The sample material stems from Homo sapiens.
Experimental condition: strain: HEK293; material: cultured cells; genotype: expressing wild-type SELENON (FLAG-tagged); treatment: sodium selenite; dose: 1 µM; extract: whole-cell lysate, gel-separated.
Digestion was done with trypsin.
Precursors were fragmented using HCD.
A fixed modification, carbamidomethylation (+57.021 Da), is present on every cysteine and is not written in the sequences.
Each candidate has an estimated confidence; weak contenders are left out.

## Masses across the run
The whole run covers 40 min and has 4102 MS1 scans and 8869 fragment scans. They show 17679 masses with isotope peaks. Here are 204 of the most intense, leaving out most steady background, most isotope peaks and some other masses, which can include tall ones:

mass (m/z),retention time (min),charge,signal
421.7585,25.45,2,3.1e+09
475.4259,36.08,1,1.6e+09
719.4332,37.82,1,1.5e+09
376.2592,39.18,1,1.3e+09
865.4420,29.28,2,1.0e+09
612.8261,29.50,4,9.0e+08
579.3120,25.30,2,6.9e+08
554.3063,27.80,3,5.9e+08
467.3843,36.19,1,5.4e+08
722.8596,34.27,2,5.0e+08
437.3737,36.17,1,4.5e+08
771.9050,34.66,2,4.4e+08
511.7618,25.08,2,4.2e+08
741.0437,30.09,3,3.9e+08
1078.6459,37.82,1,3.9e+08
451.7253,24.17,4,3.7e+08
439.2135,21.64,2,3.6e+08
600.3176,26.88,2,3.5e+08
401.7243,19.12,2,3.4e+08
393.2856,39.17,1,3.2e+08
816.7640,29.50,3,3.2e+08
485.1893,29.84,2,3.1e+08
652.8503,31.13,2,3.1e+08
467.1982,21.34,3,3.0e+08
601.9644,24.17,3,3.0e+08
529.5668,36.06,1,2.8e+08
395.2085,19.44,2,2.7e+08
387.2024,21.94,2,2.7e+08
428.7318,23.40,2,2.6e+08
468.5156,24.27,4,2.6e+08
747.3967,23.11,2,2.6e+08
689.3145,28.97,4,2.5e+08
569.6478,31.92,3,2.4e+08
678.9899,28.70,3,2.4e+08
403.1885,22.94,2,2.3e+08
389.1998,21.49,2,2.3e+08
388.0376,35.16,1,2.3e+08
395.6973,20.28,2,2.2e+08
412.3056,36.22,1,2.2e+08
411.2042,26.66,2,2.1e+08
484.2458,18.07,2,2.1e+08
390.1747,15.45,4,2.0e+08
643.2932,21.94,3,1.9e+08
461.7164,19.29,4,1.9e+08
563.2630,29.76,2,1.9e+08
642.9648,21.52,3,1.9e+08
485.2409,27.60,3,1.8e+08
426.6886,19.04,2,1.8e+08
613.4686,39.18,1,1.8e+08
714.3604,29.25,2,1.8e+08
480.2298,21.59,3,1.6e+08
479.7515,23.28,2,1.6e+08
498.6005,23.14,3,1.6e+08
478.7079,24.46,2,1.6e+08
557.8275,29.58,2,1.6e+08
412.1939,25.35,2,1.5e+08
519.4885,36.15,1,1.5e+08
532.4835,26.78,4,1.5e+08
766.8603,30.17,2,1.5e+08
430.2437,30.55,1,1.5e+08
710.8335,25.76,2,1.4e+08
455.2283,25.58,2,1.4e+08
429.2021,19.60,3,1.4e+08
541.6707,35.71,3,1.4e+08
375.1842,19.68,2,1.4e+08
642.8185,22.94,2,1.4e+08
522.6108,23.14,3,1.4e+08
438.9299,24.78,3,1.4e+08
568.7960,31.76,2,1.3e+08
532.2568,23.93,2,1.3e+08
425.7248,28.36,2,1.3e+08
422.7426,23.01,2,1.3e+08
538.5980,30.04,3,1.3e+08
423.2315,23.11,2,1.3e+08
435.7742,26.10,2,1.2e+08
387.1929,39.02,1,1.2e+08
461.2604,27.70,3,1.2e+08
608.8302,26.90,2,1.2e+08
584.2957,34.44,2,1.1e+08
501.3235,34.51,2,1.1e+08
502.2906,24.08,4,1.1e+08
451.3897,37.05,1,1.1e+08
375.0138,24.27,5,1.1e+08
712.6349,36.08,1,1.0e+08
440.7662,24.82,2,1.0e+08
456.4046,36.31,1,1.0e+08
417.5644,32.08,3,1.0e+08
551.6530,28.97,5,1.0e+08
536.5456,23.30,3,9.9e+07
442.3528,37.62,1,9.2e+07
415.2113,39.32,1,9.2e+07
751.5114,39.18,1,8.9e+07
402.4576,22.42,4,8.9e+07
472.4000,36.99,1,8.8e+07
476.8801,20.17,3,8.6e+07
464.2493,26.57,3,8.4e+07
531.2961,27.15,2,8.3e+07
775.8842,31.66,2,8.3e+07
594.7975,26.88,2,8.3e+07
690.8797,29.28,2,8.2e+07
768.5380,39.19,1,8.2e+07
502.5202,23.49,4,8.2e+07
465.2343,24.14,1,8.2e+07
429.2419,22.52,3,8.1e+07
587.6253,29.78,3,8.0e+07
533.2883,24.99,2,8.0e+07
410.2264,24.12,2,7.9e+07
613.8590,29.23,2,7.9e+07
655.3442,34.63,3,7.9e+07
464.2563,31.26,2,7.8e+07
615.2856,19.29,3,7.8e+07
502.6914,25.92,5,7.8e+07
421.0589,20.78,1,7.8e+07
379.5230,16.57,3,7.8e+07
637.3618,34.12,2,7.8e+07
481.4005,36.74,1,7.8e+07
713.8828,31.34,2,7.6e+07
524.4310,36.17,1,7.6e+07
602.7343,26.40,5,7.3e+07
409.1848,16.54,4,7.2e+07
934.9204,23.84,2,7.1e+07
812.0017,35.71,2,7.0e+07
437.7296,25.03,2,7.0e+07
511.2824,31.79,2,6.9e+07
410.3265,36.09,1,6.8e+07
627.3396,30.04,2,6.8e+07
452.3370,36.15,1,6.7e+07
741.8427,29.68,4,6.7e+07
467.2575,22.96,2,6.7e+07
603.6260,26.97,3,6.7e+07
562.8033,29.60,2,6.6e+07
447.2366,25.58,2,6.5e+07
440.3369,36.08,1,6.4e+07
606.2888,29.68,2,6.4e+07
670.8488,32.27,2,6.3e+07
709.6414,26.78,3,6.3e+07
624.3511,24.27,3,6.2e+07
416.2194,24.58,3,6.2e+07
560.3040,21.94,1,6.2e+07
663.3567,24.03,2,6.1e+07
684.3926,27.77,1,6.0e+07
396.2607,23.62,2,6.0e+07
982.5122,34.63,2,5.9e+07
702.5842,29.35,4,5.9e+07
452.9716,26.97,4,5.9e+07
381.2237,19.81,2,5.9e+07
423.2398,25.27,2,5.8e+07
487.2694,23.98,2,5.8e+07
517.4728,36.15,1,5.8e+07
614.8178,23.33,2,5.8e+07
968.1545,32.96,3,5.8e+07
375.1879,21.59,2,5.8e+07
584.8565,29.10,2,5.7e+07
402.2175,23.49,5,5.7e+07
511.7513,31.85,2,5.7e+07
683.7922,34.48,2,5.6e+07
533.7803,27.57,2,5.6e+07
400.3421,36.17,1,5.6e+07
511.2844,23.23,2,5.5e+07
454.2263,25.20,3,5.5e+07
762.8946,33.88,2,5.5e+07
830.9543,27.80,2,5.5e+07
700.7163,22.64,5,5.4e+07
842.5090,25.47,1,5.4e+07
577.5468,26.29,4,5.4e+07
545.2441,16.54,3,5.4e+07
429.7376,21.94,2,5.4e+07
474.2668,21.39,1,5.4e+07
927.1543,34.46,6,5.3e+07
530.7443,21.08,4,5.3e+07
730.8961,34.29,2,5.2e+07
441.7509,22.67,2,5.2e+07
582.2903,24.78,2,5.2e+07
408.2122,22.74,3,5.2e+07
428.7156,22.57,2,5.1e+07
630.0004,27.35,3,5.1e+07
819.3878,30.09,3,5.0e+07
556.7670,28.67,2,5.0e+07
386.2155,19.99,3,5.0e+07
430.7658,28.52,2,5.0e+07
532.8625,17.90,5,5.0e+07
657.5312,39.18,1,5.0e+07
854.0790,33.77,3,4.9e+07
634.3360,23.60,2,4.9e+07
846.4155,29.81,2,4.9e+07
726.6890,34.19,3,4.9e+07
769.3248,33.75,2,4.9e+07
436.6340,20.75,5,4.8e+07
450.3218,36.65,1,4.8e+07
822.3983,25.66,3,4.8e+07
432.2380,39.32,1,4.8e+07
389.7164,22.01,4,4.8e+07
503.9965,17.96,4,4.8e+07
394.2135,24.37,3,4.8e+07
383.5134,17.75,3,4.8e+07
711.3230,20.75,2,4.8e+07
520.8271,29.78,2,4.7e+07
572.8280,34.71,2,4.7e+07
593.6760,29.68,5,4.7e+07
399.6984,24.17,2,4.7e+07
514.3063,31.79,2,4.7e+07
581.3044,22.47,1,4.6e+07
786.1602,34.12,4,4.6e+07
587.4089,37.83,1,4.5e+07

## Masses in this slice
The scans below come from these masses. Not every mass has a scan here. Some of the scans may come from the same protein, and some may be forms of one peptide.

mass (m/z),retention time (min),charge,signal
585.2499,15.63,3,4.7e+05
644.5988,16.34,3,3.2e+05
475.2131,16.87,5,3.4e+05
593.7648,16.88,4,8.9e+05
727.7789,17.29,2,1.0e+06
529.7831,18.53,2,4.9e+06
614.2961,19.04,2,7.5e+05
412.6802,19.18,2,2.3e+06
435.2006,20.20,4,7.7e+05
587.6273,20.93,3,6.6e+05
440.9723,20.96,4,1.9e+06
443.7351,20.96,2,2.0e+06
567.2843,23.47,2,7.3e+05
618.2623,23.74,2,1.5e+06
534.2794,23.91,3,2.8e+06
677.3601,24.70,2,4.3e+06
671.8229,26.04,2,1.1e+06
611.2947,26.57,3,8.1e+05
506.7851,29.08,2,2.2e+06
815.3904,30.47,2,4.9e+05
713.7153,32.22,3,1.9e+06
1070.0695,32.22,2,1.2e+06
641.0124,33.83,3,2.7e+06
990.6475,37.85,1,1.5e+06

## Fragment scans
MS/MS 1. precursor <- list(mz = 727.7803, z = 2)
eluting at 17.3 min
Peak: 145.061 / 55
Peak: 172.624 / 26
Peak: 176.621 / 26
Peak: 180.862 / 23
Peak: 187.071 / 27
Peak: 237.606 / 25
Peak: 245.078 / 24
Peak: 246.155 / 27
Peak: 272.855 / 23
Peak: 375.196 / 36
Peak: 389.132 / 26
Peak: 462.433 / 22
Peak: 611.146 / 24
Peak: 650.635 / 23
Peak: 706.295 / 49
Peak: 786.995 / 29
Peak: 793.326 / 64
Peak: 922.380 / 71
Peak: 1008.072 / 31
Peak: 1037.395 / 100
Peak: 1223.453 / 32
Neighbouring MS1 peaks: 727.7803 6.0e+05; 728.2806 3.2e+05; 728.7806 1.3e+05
Top hit: SGSGEDESSEDEAR
Match confidence: 0.99
Alternative assignments: n/a
From: RNA polymerase II-associated factor 1 homolog (PAF1, Q8N7H5)
Fragment ions:
246.155: y2
375.196: y3
706.295: y6
793.326: y7
1037.395: y9
1223.453: y11
145.061: b2
187.071: internal GE

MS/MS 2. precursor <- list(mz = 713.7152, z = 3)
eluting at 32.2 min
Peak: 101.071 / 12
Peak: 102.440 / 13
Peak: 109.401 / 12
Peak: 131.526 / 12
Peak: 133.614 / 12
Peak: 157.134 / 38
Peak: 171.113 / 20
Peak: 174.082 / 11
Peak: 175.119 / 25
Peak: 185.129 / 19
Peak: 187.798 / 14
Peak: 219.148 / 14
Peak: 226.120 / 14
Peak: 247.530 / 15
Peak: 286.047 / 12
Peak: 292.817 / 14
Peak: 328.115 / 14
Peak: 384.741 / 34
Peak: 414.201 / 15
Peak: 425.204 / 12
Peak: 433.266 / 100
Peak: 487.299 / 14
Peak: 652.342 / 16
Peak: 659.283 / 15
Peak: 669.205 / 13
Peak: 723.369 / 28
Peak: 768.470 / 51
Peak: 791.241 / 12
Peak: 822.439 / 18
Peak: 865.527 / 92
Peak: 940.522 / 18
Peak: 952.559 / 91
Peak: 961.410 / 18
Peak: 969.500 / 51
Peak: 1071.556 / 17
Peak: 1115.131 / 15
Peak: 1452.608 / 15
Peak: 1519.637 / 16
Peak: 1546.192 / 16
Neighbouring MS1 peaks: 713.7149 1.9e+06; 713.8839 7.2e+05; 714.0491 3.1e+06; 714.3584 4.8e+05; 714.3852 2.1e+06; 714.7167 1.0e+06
Top hit: ALEESESSQLISPPLAQAIR
Match confidence: 0.90
Alternative assignments: n/a
From: Lamina-associated polypeptide 2, isoform alpha (TMPO, P42166)
Fragment ions:
175.119: y1
487.299: y4
768.470: y7
384.741: y7^2+
865.527: y8
433.266: y8^2+
952.559: y9
652.342: y18^3+
185.129: b2
659.283: b6
961.410: b9
969.500: y18-NH3^2+
425.204: b4-H2O
157.134: a2
101.071: imm. Q

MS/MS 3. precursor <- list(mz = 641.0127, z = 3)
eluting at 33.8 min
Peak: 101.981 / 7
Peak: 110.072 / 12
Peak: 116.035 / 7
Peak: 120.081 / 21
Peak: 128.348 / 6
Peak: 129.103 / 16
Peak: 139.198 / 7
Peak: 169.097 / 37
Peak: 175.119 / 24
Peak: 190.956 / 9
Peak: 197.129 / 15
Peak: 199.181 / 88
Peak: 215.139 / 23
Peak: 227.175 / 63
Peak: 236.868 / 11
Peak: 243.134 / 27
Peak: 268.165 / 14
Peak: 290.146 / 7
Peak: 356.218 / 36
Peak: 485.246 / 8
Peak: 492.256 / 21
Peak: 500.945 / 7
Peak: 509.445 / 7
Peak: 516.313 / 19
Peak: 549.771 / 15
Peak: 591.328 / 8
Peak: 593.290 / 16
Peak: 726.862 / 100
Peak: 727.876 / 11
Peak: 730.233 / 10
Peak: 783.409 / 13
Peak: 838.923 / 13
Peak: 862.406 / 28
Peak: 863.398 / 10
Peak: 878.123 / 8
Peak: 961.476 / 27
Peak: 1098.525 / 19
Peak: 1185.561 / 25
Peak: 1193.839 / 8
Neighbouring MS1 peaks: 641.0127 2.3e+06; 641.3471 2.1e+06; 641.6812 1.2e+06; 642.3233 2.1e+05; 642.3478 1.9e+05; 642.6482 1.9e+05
Top hit: LLEIPAVSHVCADLLDR
Match confidence: 0.99
Alternative assignments: n/a
From: Zinc finger and BTB domain-containing protein 7A (ZBTB7A, O95365)
Fragment ions:
175.119: y1
290.146: y2
516.313: y4
862.406: y7
961.476: y8
1098.525: y9
549.771: y9^2+
1185.561: y10
593.290: y10^2+
726.862: y13^2+
783.409: y14^2+
227.175: b2
356.218: b3
838.923: y15-H2O^2+
199.181: a2
169.097: internal PA
215.139: internal LE-CO
243.134: internal LE
268.165: internal PAV
492.256: internal PAVSH
591.328: internal PAVSHV
110.072: imm. H

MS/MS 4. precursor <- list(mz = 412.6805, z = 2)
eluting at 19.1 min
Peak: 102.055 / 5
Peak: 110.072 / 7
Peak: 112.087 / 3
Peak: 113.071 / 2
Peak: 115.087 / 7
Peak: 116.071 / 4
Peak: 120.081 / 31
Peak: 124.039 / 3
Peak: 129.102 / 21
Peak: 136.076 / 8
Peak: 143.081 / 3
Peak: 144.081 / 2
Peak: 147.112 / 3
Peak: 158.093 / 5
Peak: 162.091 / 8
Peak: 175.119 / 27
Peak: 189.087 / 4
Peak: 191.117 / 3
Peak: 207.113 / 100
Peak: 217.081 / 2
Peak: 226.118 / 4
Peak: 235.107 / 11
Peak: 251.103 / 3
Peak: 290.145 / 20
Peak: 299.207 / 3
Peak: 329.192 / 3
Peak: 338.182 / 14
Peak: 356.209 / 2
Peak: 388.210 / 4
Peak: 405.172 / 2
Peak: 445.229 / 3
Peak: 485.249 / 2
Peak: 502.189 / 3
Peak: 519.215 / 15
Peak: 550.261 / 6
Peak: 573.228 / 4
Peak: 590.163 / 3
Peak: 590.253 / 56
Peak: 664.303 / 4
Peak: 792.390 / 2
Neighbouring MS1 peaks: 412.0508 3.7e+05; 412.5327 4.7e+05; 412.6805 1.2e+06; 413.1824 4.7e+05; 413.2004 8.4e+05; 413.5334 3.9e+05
Top hit: SFANDDR
Match confidence: 0.99
Alternative assignments: n/a
From: Spermatid perinuclear RNA-binding protein (STRBP, Q96SI9)
Fragment ions:
175.119: y1
290.145: y2
405.172: y3
519.215: y4
590.253: y5
235.107: b2
158.093: y1-NH3
502.189: y4-NH3
251.103: y4-H2O^2+
573.228: y5-NH3
207.113: a2
112.087: imm. R-NH3
120.081: imm. F

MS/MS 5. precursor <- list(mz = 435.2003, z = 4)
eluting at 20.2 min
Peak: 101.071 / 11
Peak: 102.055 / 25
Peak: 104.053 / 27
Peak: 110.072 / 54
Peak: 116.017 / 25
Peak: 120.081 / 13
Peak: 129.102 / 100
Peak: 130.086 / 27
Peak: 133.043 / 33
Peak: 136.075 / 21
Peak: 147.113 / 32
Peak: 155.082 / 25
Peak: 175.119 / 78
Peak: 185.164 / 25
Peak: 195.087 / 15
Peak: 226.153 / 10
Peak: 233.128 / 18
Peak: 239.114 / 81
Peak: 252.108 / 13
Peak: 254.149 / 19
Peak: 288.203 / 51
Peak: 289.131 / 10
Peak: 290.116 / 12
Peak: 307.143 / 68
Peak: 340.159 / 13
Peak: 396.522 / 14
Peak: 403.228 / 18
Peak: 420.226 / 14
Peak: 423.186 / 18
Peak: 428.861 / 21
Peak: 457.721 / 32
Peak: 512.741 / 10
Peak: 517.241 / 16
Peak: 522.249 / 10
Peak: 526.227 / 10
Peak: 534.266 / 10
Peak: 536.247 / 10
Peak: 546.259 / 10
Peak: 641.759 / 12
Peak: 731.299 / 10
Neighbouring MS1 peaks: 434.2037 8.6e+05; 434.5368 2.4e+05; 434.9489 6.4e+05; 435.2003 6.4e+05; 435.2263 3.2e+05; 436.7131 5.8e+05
Top hit: THTGEKPYECNICK at M+1
Match confidence: 0.99
Alternative assignments: n/a
From: Zinc finger and BTB domain-containing protein 7A (ZBTB7A, O95365)
Fragment ions:
147.113: y1
307.143: y2
420.226: y3
534.266: y4
239.114: b2
340.159: b3
526.227: b5
457.721: b8^2+
522.249: b9^2+
129.102: y1-H2O
130.086: y1-NH3
289.131: y2-H2O
290.116: y2-NH3
517.241: y4-NH3
102.055: imm. E
110.072: imm. H
133.043: imm. C(cam)
136.075: imm. Y

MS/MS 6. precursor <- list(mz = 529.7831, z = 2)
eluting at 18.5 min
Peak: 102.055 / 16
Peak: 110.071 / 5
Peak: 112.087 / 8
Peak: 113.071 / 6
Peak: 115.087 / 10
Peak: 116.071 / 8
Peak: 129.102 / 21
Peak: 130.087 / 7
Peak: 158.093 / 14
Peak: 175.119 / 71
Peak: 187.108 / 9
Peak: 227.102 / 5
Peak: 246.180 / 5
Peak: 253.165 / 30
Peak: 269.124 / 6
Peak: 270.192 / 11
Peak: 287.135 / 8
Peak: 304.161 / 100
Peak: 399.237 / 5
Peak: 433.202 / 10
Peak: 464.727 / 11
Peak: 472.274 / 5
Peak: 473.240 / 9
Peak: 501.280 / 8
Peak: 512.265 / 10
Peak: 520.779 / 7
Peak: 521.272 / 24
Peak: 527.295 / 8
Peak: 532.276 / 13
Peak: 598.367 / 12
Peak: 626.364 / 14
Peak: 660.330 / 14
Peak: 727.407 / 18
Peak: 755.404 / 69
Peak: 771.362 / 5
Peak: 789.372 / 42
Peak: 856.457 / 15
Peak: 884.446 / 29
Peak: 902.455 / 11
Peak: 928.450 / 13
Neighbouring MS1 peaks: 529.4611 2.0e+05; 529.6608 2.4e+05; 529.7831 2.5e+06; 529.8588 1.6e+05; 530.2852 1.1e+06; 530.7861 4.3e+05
Top hit: LREQVEER
Match confidence: 0.99
Alternative assignments: n/a
From: Nucleolar protein 56 (NOP56, O00567)
Fragment ions:
175.119: y1
304.161: y2
433.202: y3
532.276: y4
660.330: y5
789.372: y6
473.240: y7^2+
270.192: b2
399.237: b3
527.295: b4
626.364: b5
755.404: b6
884.446: b7
158.093: y1-NH3
287.135: y2-NH3
771.362: y6-H2O
928.450: y7-NH3
464.727: y7-NH3^2+
253.165: b2-NH3
598.367: a5
727.407: a6
856.457: a7
520.779: precursor-H2O^2+
521.272: precursor-NH3^2+
102.055: imm. E
112.087: imm. R-NH3

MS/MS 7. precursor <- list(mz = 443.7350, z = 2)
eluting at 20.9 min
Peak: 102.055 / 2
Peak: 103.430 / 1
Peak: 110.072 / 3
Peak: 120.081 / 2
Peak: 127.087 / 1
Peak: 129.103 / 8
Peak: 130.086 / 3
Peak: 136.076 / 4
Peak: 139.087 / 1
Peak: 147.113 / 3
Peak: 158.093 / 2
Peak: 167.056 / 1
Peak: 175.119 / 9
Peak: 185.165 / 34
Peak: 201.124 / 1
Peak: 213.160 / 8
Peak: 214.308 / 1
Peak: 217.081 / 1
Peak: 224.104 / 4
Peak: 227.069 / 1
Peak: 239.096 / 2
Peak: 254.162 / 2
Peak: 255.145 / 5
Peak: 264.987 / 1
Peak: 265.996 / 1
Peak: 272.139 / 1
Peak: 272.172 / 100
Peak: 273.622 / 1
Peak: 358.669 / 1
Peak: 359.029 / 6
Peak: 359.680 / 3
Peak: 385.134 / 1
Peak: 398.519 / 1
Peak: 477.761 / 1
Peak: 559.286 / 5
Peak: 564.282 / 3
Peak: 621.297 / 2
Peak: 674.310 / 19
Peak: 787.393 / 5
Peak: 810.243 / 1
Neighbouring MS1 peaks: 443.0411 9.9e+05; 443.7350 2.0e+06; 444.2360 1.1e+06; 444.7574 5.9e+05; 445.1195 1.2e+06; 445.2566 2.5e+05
Top hit: VLDTADPR
Match confidence: 0.99
Alternative assignments: n/a
From: Centromere protein T (CENPT, Q96BT3)
Fragment ions:
175.119: y1
272.172: y2
559.286: y5
674.310: y6
787.393: y7
213.160: b2
158.093: y1-NH3
254.162: y2-H2O
255.145: y2-NH3
185.165: a2
217.081: internal DT

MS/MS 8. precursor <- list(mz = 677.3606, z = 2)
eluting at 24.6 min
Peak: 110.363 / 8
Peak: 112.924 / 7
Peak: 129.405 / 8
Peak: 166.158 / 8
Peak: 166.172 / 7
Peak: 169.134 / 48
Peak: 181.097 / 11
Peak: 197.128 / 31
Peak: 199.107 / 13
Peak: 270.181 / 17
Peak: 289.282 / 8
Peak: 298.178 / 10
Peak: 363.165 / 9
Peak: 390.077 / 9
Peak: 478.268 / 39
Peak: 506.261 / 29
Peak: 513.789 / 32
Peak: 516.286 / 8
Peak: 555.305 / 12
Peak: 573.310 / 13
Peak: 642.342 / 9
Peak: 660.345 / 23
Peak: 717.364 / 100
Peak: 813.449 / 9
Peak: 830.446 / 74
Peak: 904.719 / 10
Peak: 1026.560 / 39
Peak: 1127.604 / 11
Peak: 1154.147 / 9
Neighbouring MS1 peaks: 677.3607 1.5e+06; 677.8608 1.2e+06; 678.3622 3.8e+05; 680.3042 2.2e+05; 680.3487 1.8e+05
Top hit: EPTPVLGSGAAAAGR
Match confidence: 0.99
Alternative assignments: n/a
From: Lamina-associated polypeptide 2, isoform alpha (TMPO, P42166)
Fragment ions:
516.286: y6
573.310: y7
660.345: y8
717.364: y9
830.446: y10
1026.560: y12
513.789: y12^2+
1127.604: y13
642.342: y8-H2O
555.305: y13-H2O^2+
506.261: b5-H2O
199.107: a2
169.134: internal PV-CO
197.128: internal PV
270.181: internal VLG
298.178: internal TPV

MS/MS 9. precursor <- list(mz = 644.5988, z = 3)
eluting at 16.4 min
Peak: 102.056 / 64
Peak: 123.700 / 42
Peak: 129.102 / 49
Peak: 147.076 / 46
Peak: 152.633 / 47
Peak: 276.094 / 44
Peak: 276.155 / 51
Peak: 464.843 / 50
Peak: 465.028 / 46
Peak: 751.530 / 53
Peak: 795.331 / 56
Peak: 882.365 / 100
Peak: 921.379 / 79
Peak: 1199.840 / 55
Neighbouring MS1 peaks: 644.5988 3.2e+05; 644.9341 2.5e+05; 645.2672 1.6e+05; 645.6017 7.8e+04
Top hit: KADSSSSEEESSSSEEEK
Match confidence: 0.60
Alternative assignments: n/a
From: Nucleolar and coiled-body phosphoprotein 1 (NOLC1, Q14978), if the peptide is right
Fragment ions:
276.155: y2
795.331: y7
882.365: y8
921.379: b9
129.102: y1-H2O
102.056: imm. E

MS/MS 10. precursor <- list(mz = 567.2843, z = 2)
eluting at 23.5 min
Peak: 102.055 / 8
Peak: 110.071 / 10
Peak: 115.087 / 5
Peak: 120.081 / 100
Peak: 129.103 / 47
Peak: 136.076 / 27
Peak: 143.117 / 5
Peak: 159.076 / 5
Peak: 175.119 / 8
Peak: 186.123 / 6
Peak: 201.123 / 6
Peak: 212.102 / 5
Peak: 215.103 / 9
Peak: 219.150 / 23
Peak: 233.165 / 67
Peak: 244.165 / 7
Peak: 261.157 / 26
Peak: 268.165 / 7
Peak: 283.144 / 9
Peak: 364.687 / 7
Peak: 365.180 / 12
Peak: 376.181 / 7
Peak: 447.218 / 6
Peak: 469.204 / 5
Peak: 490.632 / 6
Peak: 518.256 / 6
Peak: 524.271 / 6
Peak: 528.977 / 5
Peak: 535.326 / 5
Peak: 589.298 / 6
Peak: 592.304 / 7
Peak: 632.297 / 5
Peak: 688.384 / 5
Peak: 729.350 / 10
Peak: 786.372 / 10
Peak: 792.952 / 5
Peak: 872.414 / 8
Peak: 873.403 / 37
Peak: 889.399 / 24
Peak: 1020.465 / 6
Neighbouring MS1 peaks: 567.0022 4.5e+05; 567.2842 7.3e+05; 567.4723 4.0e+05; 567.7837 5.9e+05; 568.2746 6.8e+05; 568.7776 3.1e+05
Top hit: LFSGPNAANN(deam)K
Match confidence: 0.70
Alternative assignments: LFSGPNAAN(deam)NK, 0.25
These differ only in where the modification sits.
From: Spermatid perinuclear RNA-binding protein (STRBP, Q96SI9)
Fragment ions for the first candidate:
376.181: y3
447.218: y4
518.256: y5
632.297: y6
729.350: y7
365.180: y7^2+
786.372: y8
873.403: y9
1020.465: y10
261.157: b2
872.414: b9
129.103: y1-H2O
233.165: a2
212.102: internal PN
120.081: imm. F

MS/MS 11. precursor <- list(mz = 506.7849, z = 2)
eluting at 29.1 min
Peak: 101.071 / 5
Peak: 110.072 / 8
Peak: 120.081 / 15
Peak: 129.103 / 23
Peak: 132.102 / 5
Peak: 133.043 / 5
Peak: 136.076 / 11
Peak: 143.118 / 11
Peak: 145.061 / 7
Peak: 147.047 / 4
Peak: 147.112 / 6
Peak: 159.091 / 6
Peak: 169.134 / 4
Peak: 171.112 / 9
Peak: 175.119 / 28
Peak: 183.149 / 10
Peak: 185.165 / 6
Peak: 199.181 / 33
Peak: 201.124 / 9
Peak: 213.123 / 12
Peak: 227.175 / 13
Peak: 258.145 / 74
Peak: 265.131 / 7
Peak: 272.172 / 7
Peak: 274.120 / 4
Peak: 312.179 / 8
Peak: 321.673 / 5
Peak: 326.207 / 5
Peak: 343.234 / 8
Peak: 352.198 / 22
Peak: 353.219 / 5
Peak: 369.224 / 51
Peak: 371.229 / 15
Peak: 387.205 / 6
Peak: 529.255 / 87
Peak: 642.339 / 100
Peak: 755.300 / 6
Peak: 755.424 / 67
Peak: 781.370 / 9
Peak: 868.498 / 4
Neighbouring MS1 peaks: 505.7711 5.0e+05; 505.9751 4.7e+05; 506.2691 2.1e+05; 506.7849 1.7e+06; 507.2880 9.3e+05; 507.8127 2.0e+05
Top hit: SGLLLCPPR
Match confidence: 0.99
Alternative assignments: n/a
From: Isoform 3 of Sp110 nuclear body protein (SP110, Q9HB58-3) (or a close relative)
Fragment ions:
175.119: y1
272.172: y2
369.224: y3
529.255: y4
265.131: y4^2+
642.339: y5
321.673: y5^2+
755.424: y6
145.061: b2
258.145: b3
371.229: b4
352.198: y3-NH3
353.219: b4-H2O
343.234: a4
143.118: internal GL-CO
171.112: internal GL
199.181: internal LL-CO
227.175: internal LL
274.120: internal LC
387.205: internal LLC
133.043: imm. C(cam)

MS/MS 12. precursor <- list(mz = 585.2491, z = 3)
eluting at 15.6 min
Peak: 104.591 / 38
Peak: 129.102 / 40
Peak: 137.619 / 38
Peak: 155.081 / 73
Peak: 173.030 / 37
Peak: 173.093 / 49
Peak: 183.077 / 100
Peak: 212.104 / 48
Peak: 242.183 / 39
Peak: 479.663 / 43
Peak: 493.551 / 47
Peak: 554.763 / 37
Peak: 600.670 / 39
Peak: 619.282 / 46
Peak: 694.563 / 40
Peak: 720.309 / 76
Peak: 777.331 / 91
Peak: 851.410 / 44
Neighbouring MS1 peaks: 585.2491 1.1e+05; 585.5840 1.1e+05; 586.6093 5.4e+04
Top hit: EAGGSDEEQEKGSSSEK
Match confidence: 0.90
Alternative assignments: n/a
From: RNA polymerase II-associated factor 1 homolog (PAF1, Q8N7H5)
Fragment ions:
851.410: y8
554.763: y10^2+
619.282: y11^2+
720.309: y13^2+
777.331: y15^2+
129.102: y1-H2O
183.077: b2-H2O
173.093: a2

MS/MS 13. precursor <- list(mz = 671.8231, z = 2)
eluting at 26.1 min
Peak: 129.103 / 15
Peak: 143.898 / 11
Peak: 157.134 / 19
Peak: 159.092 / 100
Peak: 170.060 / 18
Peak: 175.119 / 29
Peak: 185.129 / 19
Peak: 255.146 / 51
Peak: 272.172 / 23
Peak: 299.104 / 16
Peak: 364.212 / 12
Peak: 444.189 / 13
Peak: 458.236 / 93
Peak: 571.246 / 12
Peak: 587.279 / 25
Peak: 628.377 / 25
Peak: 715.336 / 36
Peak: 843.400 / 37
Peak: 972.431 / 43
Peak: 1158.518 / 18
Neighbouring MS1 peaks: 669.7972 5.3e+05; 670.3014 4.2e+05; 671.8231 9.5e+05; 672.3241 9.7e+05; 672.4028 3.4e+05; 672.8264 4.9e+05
Top hit: LAWEQQEPGER
Match confidence: 0.99
Alternative assignments: n/a
From: Ribosome biogenesis protein BOP1 (BOP1, Q14137)
Fragment ions:
175.119: y1
458.236: y4
587.279: y5
715.336: y6
843.400: y7
972.431: y8
1158.518: y9
185.129: b2
571.246: y9-NH3^2+
157.134: a2
444.189: internal WEQ
159.092: imm. W

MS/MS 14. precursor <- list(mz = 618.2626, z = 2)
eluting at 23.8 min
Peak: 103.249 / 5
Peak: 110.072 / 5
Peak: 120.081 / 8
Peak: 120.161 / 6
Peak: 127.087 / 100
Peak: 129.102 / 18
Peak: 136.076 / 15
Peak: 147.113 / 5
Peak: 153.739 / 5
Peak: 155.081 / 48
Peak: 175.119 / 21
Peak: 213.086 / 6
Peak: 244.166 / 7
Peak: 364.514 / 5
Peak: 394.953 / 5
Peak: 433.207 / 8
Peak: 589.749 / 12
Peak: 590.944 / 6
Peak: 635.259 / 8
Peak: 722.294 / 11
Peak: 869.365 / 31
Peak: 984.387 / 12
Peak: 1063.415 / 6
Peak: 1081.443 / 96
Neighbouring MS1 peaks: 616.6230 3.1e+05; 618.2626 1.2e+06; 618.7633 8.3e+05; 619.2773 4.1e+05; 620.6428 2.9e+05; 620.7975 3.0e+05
Top hit: GPPDFSSDEER
Match confidence: 0.99
Alternative assignments: n/a
From: Lamina-associated polypeptide 2, isoform alpha (TMPO, P42166)
Fragment ions:
175.119: y1
433.207: y3
635.259: y5
722.294: y6
869.365: y7
984.387: y8
1081.443: y9
589.749: y10^2+
155.081: b2
127.087: a2
213.086: internal PD
120.081: imm. F

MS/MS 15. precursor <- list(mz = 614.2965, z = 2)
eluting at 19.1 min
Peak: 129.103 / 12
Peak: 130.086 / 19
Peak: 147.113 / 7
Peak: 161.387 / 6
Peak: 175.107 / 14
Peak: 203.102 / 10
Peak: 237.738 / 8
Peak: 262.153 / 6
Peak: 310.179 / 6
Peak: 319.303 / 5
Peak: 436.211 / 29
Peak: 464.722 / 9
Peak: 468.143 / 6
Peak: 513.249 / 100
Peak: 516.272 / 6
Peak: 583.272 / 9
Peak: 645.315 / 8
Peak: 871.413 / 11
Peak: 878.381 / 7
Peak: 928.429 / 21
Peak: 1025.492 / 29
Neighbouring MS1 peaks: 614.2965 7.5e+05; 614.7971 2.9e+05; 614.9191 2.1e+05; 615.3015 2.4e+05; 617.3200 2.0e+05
Top hit: TTPGPEEGPSQK
Match confidence: 0.99
Alternative assignments: n/a
From: Proline-rich protein 14 (PRR14, Q9BWN1)
Fragment ions:
147.113: y1
516.272: y5
645.315: y6
871.413: y8
436.211: y8^2+
928.429: y9
464.722: y9^2+
1025.492: y10
513.249: y10^2+
203.102: b2
583.272: b6
129.103: y1-H2O
130.086: y1-NH3
175.107: a2

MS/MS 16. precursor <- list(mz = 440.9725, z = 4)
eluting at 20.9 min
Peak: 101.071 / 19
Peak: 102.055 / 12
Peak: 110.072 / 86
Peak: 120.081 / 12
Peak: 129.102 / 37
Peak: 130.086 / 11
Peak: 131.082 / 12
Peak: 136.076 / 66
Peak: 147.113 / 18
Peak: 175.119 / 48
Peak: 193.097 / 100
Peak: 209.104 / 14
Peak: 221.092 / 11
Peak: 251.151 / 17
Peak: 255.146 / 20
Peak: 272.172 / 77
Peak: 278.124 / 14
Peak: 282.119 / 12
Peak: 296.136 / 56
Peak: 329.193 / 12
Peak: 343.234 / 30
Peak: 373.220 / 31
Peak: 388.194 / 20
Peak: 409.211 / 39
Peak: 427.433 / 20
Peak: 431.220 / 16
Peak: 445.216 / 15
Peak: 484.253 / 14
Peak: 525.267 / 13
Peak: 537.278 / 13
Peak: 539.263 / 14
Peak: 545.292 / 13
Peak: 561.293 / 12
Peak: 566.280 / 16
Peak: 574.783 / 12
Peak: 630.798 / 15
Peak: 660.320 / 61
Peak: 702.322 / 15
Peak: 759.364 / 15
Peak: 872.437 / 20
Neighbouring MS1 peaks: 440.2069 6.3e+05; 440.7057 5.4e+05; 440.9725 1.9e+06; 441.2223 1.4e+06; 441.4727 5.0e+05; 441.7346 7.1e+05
Top hit: SAHIQASGHLEEQTPR
Match confidence: 0.99
Alternative assignments: n/a
From: Centromere protein T (CENPT, Q96BT3)
Fragment ions:
175.119: y1
272.172: y2
373.220: y3
759.364: y6
872.437: y7
296.136: b3
537.278: b5
445.216: b9^2+
566.280: b11^2+
630.798: b12^2+
255.146: y2-NH3
484.253: y4-NH3
278.124: b3-H2O
131.082: a2
209.104: internal AH
251.151: internal HI
282.119: internal SGH
101.071: imm. Q
102.055: imm. E
110.072: imm. H

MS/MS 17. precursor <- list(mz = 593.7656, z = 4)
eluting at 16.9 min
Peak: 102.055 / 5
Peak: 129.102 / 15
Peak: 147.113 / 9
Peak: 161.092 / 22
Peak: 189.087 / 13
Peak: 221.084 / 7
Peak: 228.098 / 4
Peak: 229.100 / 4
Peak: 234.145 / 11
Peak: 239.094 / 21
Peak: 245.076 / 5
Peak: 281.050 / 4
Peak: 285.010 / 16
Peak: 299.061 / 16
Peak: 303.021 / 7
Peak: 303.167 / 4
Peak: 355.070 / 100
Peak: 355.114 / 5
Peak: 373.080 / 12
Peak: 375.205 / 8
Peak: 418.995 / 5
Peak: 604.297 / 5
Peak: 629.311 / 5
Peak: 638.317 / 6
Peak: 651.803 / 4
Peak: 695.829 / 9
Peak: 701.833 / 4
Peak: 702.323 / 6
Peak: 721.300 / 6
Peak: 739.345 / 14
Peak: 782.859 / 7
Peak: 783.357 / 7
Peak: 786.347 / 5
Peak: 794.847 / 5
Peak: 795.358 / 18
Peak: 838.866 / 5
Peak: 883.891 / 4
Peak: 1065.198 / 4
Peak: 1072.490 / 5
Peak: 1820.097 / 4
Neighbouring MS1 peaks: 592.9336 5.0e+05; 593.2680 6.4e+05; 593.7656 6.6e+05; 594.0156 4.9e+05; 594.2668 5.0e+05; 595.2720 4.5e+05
Top hit: KSSSSEDSSSDEEEEQKKPMK
Match confidence: 0.90
Alternative assignments: n/a
From: Nucleolar and coiled-body phosphoprotein 1 (NOLC1, Q14978)
Fragment ions:
147.113: y1
375.205: y3
638.317: y10^2+
695.829: y11^2+
739.345: y12^2+
782.859: y13^2+
883.891: y15^2+
303.167: b3
721.300: b7
129.102: y1-H2O
629.311: y10-H2O^2+
102.055: imm. E
783.357: y13^2+ iso1

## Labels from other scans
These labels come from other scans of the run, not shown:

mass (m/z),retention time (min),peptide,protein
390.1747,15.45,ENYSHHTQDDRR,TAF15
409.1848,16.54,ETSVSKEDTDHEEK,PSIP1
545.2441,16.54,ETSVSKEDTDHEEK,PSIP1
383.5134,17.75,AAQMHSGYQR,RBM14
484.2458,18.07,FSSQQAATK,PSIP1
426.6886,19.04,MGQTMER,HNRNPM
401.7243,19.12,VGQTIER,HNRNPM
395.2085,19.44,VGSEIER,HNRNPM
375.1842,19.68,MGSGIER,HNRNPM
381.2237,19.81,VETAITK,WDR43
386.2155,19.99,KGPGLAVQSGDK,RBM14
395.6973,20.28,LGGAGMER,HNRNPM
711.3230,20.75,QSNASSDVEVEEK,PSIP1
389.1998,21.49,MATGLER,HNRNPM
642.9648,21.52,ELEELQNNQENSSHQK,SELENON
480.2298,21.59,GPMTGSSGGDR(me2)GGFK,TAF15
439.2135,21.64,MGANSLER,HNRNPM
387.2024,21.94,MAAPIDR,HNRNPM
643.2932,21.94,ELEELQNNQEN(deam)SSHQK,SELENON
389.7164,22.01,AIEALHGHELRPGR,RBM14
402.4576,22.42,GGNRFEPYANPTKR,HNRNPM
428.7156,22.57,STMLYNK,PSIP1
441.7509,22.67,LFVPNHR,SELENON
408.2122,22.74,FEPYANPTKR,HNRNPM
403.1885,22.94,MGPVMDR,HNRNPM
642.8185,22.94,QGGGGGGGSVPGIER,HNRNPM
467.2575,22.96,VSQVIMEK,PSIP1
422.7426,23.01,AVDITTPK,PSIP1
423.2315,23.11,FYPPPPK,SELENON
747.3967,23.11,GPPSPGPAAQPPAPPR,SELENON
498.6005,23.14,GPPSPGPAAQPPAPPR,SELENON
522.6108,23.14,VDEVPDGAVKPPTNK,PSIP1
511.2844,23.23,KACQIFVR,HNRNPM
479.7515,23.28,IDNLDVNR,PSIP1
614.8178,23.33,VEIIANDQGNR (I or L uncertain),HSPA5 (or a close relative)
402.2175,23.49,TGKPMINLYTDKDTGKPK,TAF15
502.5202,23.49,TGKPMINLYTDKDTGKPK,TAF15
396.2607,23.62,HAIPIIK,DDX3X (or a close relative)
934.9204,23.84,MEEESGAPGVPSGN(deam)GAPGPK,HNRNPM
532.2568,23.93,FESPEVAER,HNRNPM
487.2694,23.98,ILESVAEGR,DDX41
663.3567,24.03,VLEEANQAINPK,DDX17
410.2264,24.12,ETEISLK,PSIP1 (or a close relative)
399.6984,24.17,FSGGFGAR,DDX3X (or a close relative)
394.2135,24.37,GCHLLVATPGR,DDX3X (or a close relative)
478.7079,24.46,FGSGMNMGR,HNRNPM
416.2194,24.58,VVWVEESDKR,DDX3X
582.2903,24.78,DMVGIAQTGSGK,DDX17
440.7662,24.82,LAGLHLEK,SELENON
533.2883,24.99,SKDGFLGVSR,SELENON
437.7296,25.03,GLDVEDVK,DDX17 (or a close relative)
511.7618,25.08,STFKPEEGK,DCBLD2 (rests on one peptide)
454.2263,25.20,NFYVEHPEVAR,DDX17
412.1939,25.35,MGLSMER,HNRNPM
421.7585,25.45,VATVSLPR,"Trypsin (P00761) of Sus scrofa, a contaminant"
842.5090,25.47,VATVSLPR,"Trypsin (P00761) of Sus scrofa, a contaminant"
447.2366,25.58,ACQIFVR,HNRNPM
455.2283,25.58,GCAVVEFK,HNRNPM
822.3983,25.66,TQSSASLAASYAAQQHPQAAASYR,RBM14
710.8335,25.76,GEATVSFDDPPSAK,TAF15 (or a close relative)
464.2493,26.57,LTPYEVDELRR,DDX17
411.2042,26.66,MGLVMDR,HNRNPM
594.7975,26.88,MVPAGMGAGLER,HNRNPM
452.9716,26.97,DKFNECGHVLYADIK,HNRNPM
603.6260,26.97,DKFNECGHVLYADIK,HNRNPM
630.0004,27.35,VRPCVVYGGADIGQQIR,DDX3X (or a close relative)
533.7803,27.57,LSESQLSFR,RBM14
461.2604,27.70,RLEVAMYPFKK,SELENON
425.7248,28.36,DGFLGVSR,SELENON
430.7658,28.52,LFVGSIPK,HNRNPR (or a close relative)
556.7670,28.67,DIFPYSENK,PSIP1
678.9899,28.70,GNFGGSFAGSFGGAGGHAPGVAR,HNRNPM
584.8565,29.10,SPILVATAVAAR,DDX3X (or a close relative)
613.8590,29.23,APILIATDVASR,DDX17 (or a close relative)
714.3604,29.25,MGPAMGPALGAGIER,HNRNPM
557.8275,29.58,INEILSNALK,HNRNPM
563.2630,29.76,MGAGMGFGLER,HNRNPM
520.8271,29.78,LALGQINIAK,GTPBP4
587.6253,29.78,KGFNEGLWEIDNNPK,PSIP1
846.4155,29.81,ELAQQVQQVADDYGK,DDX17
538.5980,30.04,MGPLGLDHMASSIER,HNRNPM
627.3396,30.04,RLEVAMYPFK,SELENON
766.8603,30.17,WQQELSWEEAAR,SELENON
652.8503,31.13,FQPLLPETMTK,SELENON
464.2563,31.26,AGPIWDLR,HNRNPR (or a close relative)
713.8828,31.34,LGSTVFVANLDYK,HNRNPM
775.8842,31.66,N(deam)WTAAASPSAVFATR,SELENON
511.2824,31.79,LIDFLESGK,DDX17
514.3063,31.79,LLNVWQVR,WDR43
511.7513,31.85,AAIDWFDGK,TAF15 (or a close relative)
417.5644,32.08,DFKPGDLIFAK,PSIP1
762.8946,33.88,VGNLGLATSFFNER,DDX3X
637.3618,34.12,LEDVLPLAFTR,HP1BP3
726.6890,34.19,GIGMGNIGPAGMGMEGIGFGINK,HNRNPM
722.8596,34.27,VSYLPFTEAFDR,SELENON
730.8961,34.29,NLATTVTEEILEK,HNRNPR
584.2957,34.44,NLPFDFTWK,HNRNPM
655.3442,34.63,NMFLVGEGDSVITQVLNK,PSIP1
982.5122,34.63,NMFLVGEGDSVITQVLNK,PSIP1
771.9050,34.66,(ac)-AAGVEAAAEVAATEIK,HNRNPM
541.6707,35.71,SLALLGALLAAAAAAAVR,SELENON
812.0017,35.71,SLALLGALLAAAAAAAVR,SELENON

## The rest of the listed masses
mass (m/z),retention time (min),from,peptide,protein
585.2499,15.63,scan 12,EAGGSDEEQEKGSSSEK,PAF1
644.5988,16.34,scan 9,KADSSSSEEESSSSEEEK (uncertain),"NOLC1, if the peptide is right"
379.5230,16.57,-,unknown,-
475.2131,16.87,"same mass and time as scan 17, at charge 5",KSSSSEDSSSDEEEEQKKPMK,NOLC1
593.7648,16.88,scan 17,KSSSSEDSSSDEEEEQKKPMK,NOLC1
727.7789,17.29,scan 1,SGSGEDESSEDEAR,PAF1
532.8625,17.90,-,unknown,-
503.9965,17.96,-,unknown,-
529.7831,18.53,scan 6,LREQVEER,NOP56
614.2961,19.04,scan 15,TTPGPEEGPSQK,PRR14
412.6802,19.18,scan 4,SFANDDR,STRBP
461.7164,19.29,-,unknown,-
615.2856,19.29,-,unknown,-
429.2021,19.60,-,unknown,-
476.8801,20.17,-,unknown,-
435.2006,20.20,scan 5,THTGEKPYECNICK at M+1,ZBTB7A
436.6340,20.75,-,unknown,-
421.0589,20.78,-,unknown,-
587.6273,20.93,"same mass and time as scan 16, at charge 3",SAHIQASGHLEEQTPR,CENPT
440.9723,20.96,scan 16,SAHIQASGHLEEQTPR,CENPT
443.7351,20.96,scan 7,VLDTADPR,CENPT
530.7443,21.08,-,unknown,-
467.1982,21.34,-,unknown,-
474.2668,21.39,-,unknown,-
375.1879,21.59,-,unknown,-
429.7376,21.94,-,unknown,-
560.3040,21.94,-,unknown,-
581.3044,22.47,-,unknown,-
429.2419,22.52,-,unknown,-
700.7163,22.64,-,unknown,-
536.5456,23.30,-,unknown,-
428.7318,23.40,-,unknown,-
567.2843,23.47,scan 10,LFSGPNAANN(deam)K (site uncertain),STRBP
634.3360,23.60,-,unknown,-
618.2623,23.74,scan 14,GPPDFSSDEER,TMPO
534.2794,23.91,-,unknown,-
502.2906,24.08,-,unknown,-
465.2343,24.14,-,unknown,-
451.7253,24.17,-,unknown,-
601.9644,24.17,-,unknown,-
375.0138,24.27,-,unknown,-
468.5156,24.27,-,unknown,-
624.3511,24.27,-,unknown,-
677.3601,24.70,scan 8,EPTPVLGSGAAAAGR,TMPO
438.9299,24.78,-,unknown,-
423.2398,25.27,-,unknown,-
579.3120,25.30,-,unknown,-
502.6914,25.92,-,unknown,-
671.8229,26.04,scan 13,LAWEQQEPGER,BOP1
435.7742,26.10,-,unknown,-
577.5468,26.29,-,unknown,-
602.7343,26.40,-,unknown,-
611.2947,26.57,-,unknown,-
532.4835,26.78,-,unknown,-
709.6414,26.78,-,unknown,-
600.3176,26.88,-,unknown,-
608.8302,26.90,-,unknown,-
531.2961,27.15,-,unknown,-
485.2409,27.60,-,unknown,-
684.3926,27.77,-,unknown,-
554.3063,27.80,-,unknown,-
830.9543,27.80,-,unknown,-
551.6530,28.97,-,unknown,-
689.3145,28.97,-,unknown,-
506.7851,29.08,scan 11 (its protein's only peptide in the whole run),SGLLLCPPR,SP110 (or a close relative) (rests on one peptide)
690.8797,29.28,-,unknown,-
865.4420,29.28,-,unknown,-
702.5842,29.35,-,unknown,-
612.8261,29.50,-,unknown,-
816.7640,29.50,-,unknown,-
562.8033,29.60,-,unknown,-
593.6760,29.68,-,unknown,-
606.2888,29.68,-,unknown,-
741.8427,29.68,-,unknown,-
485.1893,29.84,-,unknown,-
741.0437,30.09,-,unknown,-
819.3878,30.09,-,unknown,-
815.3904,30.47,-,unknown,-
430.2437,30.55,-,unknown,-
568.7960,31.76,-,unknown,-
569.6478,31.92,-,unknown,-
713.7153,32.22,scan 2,ALEESESSQLISPPLAQAIR,TMPO
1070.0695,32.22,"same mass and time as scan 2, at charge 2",ALEESESSQLISPPLAQAIR,TMPO
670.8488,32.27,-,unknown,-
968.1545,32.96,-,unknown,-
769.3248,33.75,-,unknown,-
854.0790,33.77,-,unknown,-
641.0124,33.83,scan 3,LLEIPAVSHVCADLLDR,ZBTB7A
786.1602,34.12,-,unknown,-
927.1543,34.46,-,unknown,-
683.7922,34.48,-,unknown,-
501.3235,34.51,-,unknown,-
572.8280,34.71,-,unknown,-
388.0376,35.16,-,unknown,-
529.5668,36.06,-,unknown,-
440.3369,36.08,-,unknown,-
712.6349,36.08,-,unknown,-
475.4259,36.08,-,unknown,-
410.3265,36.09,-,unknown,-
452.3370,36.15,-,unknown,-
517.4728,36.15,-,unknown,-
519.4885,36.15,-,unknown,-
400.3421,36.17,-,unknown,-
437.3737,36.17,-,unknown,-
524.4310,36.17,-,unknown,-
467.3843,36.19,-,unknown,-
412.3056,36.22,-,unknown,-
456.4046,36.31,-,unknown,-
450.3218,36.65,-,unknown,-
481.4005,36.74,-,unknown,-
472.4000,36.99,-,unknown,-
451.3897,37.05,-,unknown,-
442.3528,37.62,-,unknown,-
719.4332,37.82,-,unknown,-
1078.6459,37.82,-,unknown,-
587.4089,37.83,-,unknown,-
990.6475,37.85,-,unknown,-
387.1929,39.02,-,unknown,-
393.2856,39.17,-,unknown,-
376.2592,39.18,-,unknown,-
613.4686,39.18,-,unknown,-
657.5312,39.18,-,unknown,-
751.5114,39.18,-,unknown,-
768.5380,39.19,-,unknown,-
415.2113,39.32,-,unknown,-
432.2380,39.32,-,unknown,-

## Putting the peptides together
- Scans 1 and 12: 2 peptides of RNA polymerase II-associated factor 1 homolog (PAF1, Q8N7H5). These scans cover residues 390-406 and 432-445 of its 531 residues.
- Scans 2, 8 and 14: 3 peptides of Lamina-associated polypeptide 2, isoform alpha (TMPO, P42166). These scans cover residues 61-86 and 359-378 of its 694 residues.
- Scans 3 and 5: 2 peptides of Zinc finger and BTB domain-containing protein 7A (ZBTB7A, O95365). These scans cover residues 113-129 and 403-416 of its 584 residues.
- Scans 4 and 10: 2 peptides of Spermatid perinuclear RNA-binding protein (STRBP, Q96SI9). These scans cover residues 6-12 and 574-584 of its 672 residues.
- Scans 7 and 16: 2 peptides of Centromere protein T (CENPT, Q96BT3). These scans cover residues 19-26 and 72-87 of its 561 residues.